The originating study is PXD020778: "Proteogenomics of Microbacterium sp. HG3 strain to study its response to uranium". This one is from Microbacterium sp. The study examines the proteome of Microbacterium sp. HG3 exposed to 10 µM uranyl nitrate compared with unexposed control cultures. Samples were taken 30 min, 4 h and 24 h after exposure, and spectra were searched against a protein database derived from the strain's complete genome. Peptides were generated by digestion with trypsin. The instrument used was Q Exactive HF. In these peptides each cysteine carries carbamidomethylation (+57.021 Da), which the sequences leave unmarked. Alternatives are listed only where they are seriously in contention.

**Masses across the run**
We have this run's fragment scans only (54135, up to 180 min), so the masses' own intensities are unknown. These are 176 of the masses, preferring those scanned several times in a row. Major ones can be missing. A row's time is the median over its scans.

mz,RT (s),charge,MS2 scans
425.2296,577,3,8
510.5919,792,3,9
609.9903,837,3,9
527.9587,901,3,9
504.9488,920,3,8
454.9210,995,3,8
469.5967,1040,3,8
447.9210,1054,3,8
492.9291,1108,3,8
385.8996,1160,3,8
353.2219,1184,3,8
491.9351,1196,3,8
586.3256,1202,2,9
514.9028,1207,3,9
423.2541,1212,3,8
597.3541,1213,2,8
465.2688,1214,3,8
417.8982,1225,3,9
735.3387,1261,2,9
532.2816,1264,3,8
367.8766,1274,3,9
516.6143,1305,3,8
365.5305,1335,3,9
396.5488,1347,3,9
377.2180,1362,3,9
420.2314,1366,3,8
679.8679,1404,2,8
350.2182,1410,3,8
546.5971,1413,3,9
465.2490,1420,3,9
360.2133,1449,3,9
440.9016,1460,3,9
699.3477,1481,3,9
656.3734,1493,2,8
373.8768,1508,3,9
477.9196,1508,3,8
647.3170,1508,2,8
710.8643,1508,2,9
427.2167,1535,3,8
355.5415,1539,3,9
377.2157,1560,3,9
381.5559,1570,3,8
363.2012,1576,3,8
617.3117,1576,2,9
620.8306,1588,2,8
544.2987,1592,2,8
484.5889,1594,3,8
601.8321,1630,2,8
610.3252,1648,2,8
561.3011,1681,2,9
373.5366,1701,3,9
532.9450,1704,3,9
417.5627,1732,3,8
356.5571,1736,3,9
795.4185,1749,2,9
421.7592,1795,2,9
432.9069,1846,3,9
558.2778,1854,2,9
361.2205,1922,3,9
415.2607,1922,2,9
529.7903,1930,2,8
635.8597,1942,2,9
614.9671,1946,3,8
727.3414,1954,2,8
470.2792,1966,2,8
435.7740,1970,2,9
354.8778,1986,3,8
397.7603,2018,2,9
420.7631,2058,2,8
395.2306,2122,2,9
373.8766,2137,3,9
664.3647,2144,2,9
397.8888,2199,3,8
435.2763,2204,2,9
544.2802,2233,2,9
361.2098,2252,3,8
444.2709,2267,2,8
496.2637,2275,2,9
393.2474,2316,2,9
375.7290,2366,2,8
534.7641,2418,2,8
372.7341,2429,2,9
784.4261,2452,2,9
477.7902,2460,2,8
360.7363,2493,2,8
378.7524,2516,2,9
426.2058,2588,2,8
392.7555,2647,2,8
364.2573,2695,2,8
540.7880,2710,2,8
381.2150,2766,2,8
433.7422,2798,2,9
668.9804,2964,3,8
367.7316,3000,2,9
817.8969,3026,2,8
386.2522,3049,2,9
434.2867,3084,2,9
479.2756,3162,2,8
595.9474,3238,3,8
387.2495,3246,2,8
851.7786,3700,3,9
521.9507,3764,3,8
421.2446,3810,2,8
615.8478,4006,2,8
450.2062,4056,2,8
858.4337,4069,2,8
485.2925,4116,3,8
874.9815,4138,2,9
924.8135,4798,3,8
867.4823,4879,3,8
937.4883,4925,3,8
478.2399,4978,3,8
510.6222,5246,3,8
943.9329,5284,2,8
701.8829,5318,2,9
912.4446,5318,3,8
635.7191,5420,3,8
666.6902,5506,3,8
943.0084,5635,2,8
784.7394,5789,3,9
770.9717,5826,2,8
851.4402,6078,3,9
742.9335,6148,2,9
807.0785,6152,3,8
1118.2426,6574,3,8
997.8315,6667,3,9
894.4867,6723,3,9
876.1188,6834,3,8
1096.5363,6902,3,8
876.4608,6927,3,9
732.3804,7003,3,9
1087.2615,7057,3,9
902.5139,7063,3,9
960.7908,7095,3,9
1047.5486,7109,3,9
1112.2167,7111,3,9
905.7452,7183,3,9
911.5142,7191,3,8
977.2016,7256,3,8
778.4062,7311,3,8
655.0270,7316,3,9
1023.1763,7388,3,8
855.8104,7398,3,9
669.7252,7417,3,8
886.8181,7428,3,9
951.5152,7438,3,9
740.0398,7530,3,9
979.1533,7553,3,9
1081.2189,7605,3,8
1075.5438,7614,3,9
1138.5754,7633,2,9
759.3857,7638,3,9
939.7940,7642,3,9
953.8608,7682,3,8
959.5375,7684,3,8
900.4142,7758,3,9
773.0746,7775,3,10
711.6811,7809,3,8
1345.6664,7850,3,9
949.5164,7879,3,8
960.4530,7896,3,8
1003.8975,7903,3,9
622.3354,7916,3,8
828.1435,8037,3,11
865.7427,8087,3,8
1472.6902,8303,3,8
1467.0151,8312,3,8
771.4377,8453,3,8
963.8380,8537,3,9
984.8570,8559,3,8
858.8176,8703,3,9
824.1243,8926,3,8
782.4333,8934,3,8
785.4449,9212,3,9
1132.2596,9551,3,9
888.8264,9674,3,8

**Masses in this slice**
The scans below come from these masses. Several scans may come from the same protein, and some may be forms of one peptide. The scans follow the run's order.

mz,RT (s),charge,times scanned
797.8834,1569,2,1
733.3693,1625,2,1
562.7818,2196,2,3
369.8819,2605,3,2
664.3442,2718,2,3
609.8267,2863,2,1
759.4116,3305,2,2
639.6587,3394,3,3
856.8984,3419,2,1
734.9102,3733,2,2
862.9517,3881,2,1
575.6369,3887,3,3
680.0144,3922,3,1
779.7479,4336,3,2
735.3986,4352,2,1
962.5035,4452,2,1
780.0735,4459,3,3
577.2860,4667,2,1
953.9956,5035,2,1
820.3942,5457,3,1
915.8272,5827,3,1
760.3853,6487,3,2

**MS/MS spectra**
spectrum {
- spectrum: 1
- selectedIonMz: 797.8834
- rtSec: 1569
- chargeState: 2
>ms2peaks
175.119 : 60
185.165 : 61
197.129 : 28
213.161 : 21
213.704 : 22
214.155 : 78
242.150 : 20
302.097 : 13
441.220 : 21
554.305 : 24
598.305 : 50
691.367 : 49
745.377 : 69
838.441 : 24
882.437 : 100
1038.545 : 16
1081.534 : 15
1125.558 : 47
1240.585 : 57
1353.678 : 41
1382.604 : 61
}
First choice: LVDDANEFHLHER
Confidence: 99%
Competing matches: none found
From: Glucose-6-phosphate isomerase (PWF71_07310, A0AAJ5VDY1, Microbacterium maritypicum)
Interpreted peaks:
175.119: y1
185.165: a2
213.161: b2
302.097: int. DDA
441.220: y3
554.305: y4
691.367: y5
838.441: y6
1081.534: y8
1382.604: y11
Probable co-eluting peptide: QLLDSGVHFGHQTR (2+), giving b2 242.150, y5 598.305, y6 745.377, y7 882.437, y10 1125.558, y11 1240.585, y12 1353.678

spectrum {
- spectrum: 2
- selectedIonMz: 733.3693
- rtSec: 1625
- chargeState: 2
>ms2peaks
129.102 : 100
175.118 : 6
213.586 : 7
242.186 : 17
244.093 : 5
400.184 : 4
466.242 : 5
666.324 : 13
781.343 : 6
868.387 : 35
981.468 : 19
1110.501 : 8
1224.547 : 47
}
First choice: LKNELSDAEGYAR
Confidence: 99%
Competing matches: none found
Interpreted peaks:
175.118: y1
242.186: b2
244.093: int. NE
466.242: y4
666.324: y6
781.343: y7
868.387: y8
981.468: y9
1110.501: y10
1224.547: y11

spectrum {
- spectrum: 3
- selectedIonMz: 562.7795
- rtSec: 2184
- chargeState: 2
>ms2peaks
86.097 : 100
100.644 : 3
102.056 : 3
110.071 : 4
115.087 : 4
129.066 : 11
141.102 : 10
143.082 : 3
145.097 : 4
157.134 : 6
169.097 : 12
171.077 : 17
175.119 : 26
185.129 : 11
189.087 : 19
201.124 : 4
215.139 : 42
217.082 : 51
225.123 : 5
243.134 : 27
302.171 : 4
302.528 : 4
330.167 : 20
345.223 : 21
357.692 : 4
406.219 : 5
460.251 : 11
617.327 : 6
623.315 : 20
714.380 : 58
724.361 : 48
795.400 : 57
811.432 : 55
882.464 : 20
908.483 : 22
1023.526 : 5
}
First choice: TDLATYDAVR
Confidence: 90%
Competing matches: none found
From: Mandelate racemase/muconate lactonizing enzyme family protein (NMQ05_06040, A0ACD4B9G3, Microbacterium maritypicum)
Interpreted peaks:
86.097: imm L/I
157.134: int. LA-CO
175.119: y1
185.129: int. LA
189.087: a2
217.082: b2
302.171: a3
330.167: b3
345.223: y3
460.251: y4
623.315: y5
724.361: y6
795.400: y7
908.483: y8
Probable co-eluting peptide: ELAPPAEIER (2+), giving b2 243.134, y5 617.327, y6 714.380, y7 811.432, y8 882.464

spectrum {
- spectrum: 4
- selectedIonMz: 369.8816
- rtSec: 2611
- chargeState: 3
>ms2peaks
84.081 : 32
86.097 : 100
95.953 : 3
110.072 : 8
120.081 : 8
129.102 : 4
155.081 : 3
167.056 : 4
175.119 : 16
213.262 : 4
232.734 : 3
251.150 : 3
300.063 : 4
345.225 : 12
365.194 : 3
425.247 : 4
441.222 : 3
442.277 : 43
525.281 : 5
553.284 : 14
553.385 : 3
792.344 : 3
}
First choice: KYGGFIPGIR
Confidence: 90%
Competing matches: none found
From: Preprotein translocase subunit SecY (secY, A0ACD4B3U4, Microbacterium maritypicum)
Interpreted peaks:
84.081: imm K-NH3
86.097: imm L/I
120.081: imm F
155.081: int. PG
175.119: y1
345.225: y3
425.247: y4-NH3
442.277: y4
525.281: a5
553.284: b5

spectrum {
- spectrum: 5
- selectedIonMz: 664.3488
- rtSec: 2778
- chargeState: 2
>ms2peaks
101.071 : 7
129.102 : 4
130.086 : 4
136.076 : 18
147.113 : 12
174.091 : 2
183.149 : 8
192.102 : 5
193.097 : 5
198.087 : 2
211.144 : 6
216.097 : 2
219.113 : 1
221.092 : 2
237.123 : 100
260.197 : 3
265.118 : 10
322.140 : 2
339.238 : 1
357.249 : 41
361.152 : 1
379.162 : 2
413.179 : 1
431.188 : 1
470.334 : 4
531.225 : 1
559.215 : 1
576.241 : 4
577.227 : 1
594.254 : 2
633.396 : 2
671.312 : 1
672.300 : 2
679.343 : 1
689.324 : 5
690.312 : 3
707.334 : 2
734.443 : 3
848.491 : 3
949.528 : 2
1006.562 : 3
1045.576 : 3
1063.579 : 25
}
First choice: TYGGTNTYIPIK
Confidence: 99%
Competing matches: none found
From: Preprotein translocase subunit SecY (secY, A0ACD4B3U4, Microbacterium maritypicum)
Interpreted peaks:
129.102: y1-H2O
130.086: y1-NH3
136.076: imm Y
147.113: y1
183.149: int. IP-CO
193.097: int. YG-CO
198.087: int. TN-H2O
211.144: int. IP
216.097: int. TN
221.092: int. YG
237.123: a2
260.197: y2
265.118: b2
322.140: b3
339.238: y3-H2O
357.249: y3
361.152: b4-H2O
379.162: b4
470.334: y4
576.241: b6-H2O
577.227: b6-NH3
594.254: b6
633.396: y5
734.443: y6
848.491: y7
949.528: y8
1006.562: y9
1045.576: y10-H2O
1063.579: y10

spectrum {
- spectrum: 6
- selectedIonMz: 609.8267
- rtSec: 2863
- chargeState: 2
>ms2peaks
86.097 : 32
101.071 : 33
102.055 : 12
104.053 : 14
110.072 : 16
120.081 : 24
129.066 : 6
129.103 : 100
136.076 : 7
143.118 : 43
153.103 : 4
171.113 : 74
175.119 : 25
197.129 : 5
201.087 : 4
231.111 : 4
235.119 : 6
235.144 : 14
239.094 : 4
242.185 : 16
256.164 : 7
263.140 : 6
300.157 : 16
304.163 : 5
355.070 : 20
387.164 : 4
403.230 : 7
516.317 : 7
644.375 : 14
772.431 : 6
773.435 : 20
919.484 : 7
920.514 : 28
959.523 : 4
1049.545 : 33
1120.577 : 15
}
First choice: VAEFQQIVER
Confidence: 99%
Competing matches: none found
Interpreted peaks:
86.097: imm L/I
101.071: imm Q
102.055: imm E
120.081: imm F
143.118: a2
153.103: b2-H2O
171.113: b2
175.119: y1
201.087: int. AE
300.157: b3
304.163: y2
403.230: y3
516.317: y4
644.375: y5
772.431: y6

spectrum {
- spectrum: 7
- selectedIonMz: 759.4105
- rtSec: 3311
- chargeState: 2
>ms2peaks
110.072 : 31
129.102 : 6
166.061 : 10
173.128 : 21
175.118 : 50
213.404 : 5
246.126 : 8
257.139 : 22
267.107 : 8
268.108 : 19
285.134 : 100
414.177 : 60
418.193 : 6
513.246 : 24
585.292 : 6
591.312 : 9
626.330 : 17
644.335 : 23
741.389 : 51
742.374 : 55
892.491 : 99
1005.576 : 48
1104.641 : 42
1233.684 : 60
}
First choice: FHEVLPTYVSGIR
Confidence: 90%
Competing matches: none found
From: Mandelate racemase/muconate lactonizing enzyme family protein (NMQ05_06040, A0ACD4B9G3, Microbacterium maritypicum)
Interpreted peaks:
110.072: imm H
175.118: y1
257.139: a2
267.107: int. HE
285.134: b2
414.177: b3
513.246: b4
626.330: b5
892.491: y8
1005.576: y9
1104.641: y10
1233.684: y11

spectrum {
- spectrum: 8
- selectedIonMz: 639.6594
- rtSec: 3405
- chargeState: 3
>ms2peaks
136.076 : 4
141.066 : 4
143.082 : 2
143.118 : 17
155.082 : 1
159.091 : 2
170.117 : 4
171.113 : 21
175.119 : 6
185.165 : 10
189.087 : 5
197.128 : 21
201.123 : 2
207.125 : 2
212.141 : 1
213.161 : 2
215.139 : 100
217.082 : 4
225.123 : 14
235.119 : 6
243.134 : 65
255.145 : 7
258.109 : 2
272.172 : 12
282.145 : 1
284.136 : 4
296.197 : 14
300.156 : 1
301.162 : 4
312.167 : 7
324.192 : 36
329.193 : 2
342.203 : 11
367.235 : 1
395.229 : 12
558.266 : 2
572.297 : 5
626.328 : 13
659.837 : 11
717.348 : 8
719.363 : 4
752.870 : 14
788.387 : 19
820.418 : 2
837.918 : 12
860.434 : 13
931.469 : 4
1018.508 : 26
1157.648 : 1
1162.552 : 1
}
First choice: ELVAADSGRPTTFGWGPR
Confidence: 99%
Competing matches: none found
From: Glucose-6-phosphate isomerase (PWF71_07310, A0AAJ5VDY1, Microbacterium maritypicum)
Interpreted peaks:
143.082: int. AA
143.118: int. VA-CO
155.082: int. GP
159.091: imm W
171.113: int. VA
175.119: y1
185.165: int. LV-CO
213.161: int. LV
215.139: a2
225.123: b2-H2O
243.134: b2
255.145: y2-NH3
258.109: int. AAD
272.172: y2
282.145: int. PTT-H2O
300.156: int. PTT
301.162: int. SGR
312.167: y3-NH3
324.192: b3-H2O
329.193: y3
342.203: b3
395.229: b4-H2O
572.297: y5
659.837: y12²⁺
717.348: y13²⁺
719.363: y6
752.870: y14²⁺
788.387: y15²⁺
820.418: y7
837.918: y16²⁺
1018.508: y9

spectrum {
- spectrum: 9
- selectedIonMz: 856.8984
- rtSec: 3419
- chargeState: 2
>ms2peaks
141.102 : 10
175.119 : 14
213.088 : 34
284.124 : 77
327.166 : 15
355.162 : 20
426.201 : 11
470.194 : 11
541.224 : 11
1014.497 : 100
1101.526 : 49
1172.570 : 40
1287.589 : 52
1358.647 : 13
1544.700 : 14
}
First choice: APDAADASPDLEAQWR
Confidence: 99%
Competing matches: none found
Interpreted peaks:
141.102: a2
175.119: y1
213.088: int. PD
284.124: b3
327.166: a4
355.162: b4
426.201: b5
541.224: b6
1014.497: y8
1101.526: y9
1172.570: y10
1287.589: y11
1358.647: y12
1544.700: y14

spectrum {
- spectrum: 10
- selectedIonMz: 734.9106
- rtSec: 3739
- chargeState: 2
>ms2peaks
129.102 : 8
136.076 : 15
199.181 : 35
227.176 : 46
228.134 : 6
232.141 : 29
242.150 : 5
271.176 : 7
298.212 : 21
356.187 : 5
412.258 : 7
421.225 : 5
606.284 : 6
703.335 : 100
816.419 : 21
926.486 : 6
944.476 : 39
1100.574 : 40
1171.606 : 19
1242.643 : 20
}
First choice: LLAAGVQLPGTTDGR
Confidence: 99%
Competing matches: none found
From: ROK family protein (PWF71_00555, A0AAJ6AP53, Microbacterium maritypicum)
Interpreted peaks:
199.181: a2
227.176: b2
228.134: int. VQ
232.141: y2
242.150: int. QL
298.212: b3
606.284: y6
703.335: y7
816.419: y8
944.476: y9
1100.574: y11
1171.606: y12
1242.643: y13

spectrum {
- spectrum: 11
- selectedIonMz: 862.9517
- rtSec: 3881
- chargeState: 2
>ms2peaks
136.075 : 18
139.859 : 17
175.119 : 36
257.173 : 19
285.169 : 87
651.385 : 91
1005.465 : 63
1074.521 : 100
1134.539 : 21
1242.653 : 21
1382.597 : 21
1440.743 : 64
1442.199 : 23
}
First choice: AGRPTAEYLDYVLTR
Confidence: 90%
Competing matches: none found
From: Preprotein translocase subunit SecY (secY, A0ACD4B3U4, Microbacterium maritypicum)
Interpreted peaks:
136.075: imm Y
175.119: y1
257.173: a3
285.169: b3
651.385: y5
1074.521: b10
1242.653: y10
1440.743: y12

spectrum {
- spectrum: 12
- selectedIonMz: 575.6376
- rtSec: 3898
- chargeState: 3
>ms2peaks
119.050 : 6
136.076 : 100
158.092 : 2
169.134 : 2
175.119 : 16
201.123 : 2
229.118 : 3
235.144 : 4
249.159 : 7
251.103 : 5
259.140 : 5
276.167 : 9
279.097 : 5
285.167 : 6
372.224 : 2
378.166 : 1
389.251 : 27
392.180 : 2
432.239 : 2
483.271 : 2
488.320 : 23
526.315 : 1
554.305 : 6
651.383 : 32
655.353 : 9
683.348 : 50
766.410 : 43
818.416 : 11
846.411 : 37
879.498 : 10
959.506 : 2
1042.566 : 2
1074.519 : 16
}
The same neutral mass as scan 11, at another charge and at about the same time. Shared peaks include that scan's b3, b10, y1 and y5.
First choice: AGRPTAEYLDYVLTR
Confidence: 99%
Competing matches: none found
From: Preprotein translocase subunit SecY (secY, A0ACD4B3U4, Microbacterium maritypicum)
Interpreted peaks:
136.076: imm Y
158.092: y1-NH3
175.119: y1
201.123: int. LD-CO
229.118: int. LD
251.103: int. DY-CO
259.140: y2-NH3
276.167: y2
279.097: int. DY
285.167: b3
372.224: y3-NH3
378.166: int. DYV
389.251: y3
392.180: int. YLD
483.271: b5
488.320: y4
554.305: b6
651.383: y5
655.353: a7
683.348: b7
766.410: y6
818.416: a8
846.411: b8
879.498: y7
1042.566: y8
1074.519: b10

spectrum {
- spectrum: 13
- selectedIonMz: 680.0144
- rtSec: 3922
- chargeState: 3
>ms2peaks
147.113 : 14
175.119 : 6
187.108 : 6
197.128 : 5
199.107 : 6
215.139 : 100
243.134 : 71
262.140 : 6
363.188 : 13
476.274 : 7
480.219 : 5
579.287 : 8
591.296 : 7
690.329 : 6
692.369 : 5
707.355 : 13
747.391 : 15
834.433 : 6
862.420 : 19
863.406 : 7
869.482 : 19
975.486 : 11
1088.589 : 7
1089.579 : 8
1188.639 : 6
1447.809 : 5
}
First choice: LEEPTSGHVIIDGVDLTDK
Confidence: 99%
Competing matches: none found
Interpreted peaks:
147.113: y1
199.107: int. PT
215.139: a2
243.134: b2
262.140: y2
363.188: y3
476.274: y4
480.219: int. PTSGH
579.287: int. PTSGHV
591.296: y5
747.391: y7
862.420: y8
975.486: y9
1088.589: y10

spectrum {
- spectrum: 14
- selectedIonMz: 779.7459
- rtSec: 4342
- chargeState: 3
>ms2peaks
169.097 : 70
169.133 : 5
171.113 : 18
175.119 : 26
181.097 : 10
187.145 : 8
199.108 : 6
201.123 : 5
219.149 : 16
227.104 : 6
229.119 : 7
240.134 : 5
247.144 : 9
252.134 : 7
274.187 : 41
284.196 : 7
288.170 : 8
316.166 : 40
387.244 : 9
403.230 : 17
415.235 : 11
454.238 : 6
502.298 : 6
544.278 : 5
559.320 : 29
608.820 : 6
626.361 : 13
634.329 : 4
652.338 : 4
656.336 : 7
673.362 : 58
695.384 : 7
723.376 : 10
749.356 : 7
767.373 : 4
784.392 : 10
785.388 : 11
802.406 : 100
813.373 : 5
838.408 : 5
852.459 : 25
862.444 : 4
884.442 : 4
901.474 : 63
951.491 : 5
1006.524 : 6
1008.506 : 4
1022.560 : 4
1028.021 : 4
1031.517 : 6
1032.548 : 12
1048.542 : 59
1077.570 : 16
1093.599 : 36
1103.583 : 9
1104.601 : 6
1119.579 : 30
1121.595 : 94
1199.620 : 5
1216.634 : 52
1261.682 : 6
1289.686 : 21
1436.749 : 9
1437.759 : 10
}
First choice: GLLDARPEPTAPAFVENGVEVR
Confidence: 99%
Competing matches: none found
From: Glucose-6-phosphate isomerase (PWF71_07310, A0AAJ5VDY1, Microbacterium maritypicum)
Interpreted peaks:
169.097: int. AP
171.113: b2
175.119: y1
181.097: int. PT-H2O
199.108: int. PT
201.123: int. LD-CO
219.149: int. FV-CO
227.104: int. PE
229.119: int. LD
240.134: int. APA
247.144: int. FV
274.187: y2
284.196: b3
316.166: int. PAF
403.230: y3
415.235: int. PAFV
454.238: int. ARPE
502.298: y4
544.278: int. PAFVE
559.320: y5
608.820: y11²⁺
626.361: b6
656.336: y6-NH3
673.362: y6
784.392: y7-H2O
802.406: y7
852.459: b8
884.442: y8-NH3
901.474: y8
1031.517: y9-NH3
1032.548: b10-H2O
1048.542: y9
1093.599: a11
1103.583: b11-H2O
1119.579: y10
1121.595: b11
1216.634: y11
1261.682: a13
1289.686: b13
1436.749: b14
1437.759: b14 M+1

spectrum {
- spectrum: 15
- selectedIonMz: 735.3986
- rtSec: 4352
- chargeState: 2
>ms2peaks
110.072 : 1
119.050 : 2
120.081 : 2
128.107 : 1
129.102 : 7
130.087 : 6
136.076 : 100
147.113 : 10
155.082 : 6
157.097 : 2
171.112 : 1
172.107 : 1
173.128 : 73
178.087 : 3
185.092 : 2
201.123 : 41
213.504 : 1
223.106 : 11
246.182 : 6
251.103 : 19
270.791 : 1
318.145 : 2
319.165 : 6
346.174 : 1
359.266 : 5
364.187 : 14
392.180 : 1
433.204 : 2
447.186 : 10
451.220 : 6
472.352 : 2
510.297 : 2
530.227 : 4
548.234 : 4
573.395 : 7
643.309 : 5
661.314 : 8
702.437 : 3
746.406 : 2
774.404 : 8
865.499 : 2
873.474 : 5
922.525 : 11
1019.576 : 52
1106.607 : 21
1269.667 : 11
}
First choice: SLYSPGYETLLVK
Confidence: 99%
Competing matches: none found
From: Mandelate racemase/muconate lactonizing enzyme family protein (NMQ05_06040, A0ACD4B9G3, Microbacterium maritypicum)
Interpreted peaks:
129.102: y1-H2O
130.087: y1-NH3
136.076: imm Y
147.113: y1
155.082: int. PG
157.097: int. SP-CO
173.128: a2
185.092: int. SP
201.123: b2
223.106: int. YS-CO
246.182: y2
251.103: int. YS
318.145: int. PGY
346.174: b3-H2O
359.266: y3
364.187: b3
433.204: b4-H2O
447.186: int. PGYE
451.220: b4
472.352: y4
510.297: y9²⁺
548.234: int. PGYET
573.395: y5
702.437: y6
865.499: y7
922.525: y8
1019.576: y9
1106.607: y10
1269.667: y11

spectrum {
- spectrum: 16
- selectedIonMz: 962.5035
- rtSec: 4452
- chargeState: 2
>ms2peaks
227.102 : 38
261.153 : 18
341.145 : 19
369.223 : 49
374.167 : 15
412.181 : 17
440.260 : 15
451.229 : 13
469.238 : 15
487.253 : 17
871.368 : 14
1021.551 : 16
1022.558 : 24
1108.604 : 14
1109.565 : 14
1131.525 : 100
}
First choice: LGLPETGM[+15.9949]SPAWAGVAPPR at M+1
Confidence: 60%
Competing matches: none found
Interpreted peaks:
369.223: y3
440.260: y4
1021.551: y10
1022.558: y10 M+1
1108.604: y11

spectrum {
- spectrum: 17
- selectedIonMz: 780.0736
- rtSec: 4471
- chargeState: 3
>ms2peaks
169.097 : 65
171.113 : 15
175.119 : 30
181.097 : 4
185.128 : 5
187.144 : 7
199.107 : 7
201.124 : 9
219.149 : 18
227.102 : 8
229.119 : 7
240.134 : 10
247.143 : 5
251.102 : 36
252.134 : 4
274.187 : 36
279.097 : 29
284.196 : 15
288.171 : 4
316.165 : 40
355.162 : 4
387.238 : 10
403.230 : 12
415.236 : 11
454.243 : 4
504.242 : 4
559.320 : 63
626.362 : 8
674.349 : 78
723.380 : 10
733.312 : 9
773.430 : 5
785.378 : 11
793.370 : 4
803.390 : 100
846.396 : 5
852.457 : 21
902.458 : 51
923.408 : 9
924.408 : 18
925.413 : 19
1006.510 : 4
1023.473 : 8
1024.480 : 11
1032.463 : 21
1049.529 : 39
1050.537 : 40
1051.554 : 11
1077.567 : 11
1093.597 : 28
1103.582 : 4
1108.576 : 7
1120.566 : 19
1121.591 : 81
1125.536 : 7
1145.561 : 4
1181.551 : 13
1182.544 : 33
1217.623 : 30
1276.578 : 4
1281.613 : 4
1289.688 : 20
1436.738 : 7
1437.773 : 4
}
Against scan 14, the neutral mass is about 0.98 Da heavier. Shared peaks include scan 14's b8, b11, b13, b14, y1, y2, y3 and y5. Moved by the same mass: that scan's y6 to 674.349, y7 to 803.390, y8 to 902.458, y9 to 1049.529, y10 to 1120.566.
First choice: GLLDARPEPTAPAFVEN[+0.9840]GVEVR
Confidence: 99%
Competing matches: none found
From: Glucose-6-phosphate isomerase (PWF71_07310, A0AAJ5VDY1, Microbacterium maritypicum)
Interpreted peaks:
169.097: int. AP
171.113: b2
175.119: y1
181.097: int. PT-H2O
199.107: int. PT
201.124: int. LD-CO
219.149: int. FV-CO
227.102: int. PE
229.119: int. LD
240.134: int. APA
247.143: int. FV
274.187: y2
284.196: b3
316.165: int. PAF
403.230: y3
415.236: int. PAFV
454.243: int. ARPE
559.320: y5
626.362: b6
674.349: y6
785.378: y7-H2O
803.390: y7
852.457: b8
902.458: y8
1049.529: y9
1050.537: y9 M+1
1093.597: a11
1103.582: b11-H2O
1120.566: y10
1121.591: b11
1217.623: y11
1289.688: b13
1436.738: b14

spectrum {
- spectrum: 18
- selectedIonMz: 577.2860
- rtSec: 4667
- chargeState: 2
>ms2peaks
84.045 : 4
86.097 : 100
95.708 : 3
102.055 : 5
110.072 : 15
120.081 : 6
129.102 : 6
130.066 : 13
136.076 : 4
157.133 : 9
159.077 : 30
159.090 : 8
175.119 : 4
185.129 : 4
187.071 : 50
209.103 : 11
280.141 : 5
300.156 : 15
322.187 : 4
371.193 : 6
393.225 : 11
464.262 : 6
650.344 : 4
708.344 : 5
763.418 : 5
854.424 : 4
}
First choice: DALAIAHAWEG
Confidence: 90%
Competing matches: none found
From: Dihydropteroate synthase (folP, A0AAD3X2C8, Microbacterium maritypicum)
Interpreted peaks:
84.045: imm E-H2O
86.097: imm L/I
102.055: imm E
110.072: imm H
157.133: int. AL-CO
159.077: a2
159.090: imm W
185.129: int. AL
187.071: b2
209.103: int. AH
280.141: int. AHA
300.156: b3
322.187: int. IAH
371.193: b4
393.225: int. AIAH
763.418: b8
854.424: y8

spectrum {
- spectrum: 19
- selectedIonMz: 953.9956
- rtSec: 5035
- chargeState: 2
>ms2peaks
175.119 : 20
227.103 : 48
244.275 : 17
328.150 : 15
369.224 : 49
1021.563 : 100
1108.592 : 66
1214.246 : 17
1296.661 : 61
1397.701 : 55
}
First choice: LGLPETGMSPAWAGVAPPR
Confidence: 90%
Competing matches: none found
Interpreted peaks:
175.119: y1
227.103: int. PE
328.150: int. PET
369.224: y3
1021.563: y10
1108.592: y11
1296.661: y13
1397.701: y14

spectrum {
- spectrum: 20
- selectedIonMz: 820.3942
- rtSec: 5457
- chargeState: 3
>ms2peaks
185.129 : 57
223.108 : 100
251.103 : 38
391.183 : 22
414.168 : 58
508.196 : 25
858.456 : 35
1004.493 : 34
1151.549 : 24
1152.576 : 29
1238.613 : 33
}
First choice: SYYISAAPDGPVSFGQLDSIEDK
Confidence: 90%
Competing matches: none found
From: TPM domain-containing protein (PWF71_10320, A0AAJ5V928, Microbacterium maritypicum)
Interpreted peaks:
223.108: a2
251.103: b2
391.183: y3
414.168: b3
1004.493: y9
1151.549: y10

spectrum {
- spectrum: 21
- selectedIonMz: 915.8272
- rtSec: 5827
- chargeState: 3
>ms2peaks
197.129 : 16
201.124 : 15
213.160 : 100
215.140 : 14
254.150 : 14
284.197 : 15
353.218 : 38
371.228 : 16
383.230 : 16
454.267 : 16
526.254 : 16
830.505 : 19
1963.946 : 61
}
First choice: IVASITVVPVEEAFTDEDIRTLEAK
Confidence: 60%
Competing matches: none found
Interpreted peaks:
197.129: int. VP
201.124: y2-NH3
213.160: b2
215.140: int. IT
284.197: b3
353.218: b4-H2O
371.228: b4
526.254: int. PVEEA
830.505: y7

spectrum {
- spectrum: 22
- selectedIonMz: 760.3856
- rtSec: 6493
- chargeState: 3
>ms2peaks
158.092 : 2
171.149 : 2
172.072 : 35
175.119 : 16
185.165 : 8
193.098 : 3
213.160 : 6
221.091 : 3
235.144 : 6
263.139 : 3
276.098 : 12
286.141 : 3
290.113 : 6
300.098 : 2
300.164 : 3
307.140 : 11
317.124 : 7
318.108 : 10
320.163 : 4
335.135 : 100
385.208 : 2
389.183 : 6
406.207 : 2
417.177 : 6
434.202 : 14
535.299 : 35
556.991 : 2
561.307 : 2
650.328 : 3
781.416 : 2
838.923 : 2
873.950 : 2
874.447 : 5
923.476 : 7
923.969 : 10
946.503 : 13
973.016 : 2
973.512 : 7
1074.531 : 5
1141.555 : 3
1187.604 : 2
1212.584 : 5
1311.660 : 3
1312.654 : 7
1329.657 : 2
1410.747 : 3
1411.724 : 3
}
First choice: NGYVVADVDAALGRVEDAFAAR
Confidence: 90%
Competing matches: none found
Interpreted peaks:
158.092: y1-NH3
172.072: b2
175.119: y1
193.098: int. GY-CO
221.091: int. GY
235.144: int. YV-CO
263.139: int. YV
286.141: int. VAD
300.164: y3-NH3
307.140: a3
317.124: b3-H2O
318.108: b3-NH3
320.163: int. GYV
335.135: b3
385.208: int. VVAD
406.207: a4
417.177: b4-NH3
434.202: b4
535.299: y5
650.328: y6
873.950: y17²⁺
874.447: y17²⁺ M+1
923.476: y18²⁺
923.969: y18²⁺ M+1
973.016: y19²⁺
1074.531: y10-NH3

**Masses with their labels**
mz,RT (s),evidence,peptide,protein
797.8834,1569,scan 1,LVDDANEFHLHER,Glucose-6-phosphate isomerase (A0AAJ5VDY1)
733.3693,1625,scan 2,LKNELSDAEGYAR,-
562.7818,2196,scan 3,TDLATYDAVR,Mandelate racemase/muconate lactonizing enzyme family protein (A0ACD4B9G3)
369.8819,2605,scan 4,KYGGFIPGIR,secY
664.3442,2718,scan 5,TYGGTNTYIPIK,secY
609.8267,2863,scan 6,VAEFQQIVER,-
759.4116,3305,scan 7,FHEVLPTYVSGIR,Mandelate racemase/muconate lactonizing enzyme family protein (A0ACD4B9G3)
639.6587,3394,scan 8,ELVAADSGRPTTFGWGPR,Glucose-6-phosphate isomerase (A0AAJ5VDY1)
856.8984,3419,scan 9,APDAADASPDLEAQWR,-
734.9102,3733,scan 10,LLAAGVQLPGTTDGR,ROK family protein (A0AAJ6AP53)
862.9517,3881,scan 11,AGRPTAEYLDYVLTR,secY
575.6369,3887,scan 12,AGRPTAEYLDYVLTR,secY
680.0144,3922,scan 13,LEEPTSGHVIIDGVDLTDK,-
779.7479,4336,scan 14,GLLDARPEPTAPAFVENGVEVR,Glucose-6-phosphate isomerase (A0AAJ5VDY1)
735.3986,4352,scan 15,SLYSPGYETLLVK,Mandelate racemase/muconate lactonizing enzyme family protein (A0ACD4B9G3)
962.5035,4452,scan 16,LGLPETGM[+15.9949]SPAWAGVAPPR at M+1 (uncertain),-
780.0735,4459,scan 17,GLLDARPEPTAPAFVEN[+0.9840]GVEVR,Glucose-6-phosphate isomerase (A0AAJ5VDY1)
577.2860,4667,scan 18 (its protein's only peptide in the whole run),DALAIAHAWEG,folP (rests on one peptide)
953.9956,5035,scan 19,LGLPETGMSPAWAGVAPPR,-
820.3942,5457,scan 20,SYYISAAPDGPVSFGQLDSIEDK,TPM domain-containing protein (A0AAJ5V928)
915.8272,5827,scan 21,IVASITVVPVEEAFTDEDIRTLEAK (uncertain),-
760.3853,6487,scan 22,NGYVVADVDAALGRVEDAFAAR,-

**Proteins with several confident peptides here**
- Scans 1, 8, 14 and 17: 3 peptides of Glucose-6-phosphate isomerase (PWF71_07310, A0AAJ5VDY1, Microbacterium maritypicum). These scans cover residues 308-320, 368-389 and 437-454 of its 535 residues.
- Scans 3, 7 and 15: 3 peptides of Mandelate racemase/muconate lactonizing enzyme family protein (NMQ05_06040, A0ACD4B9G3, Microbacterium maritypicum). These scans cover residues 41-53, 147-159 and 191-200 of its 386 residues.
- Scans 4, 5, 11 and 12: 3 peptides of Preprotein translocase subunit SecY (secY, A0ACD4B3U4, Microbacterium maritypicum). These scans cover residues 257-268 and 352-376 of its 440 residues.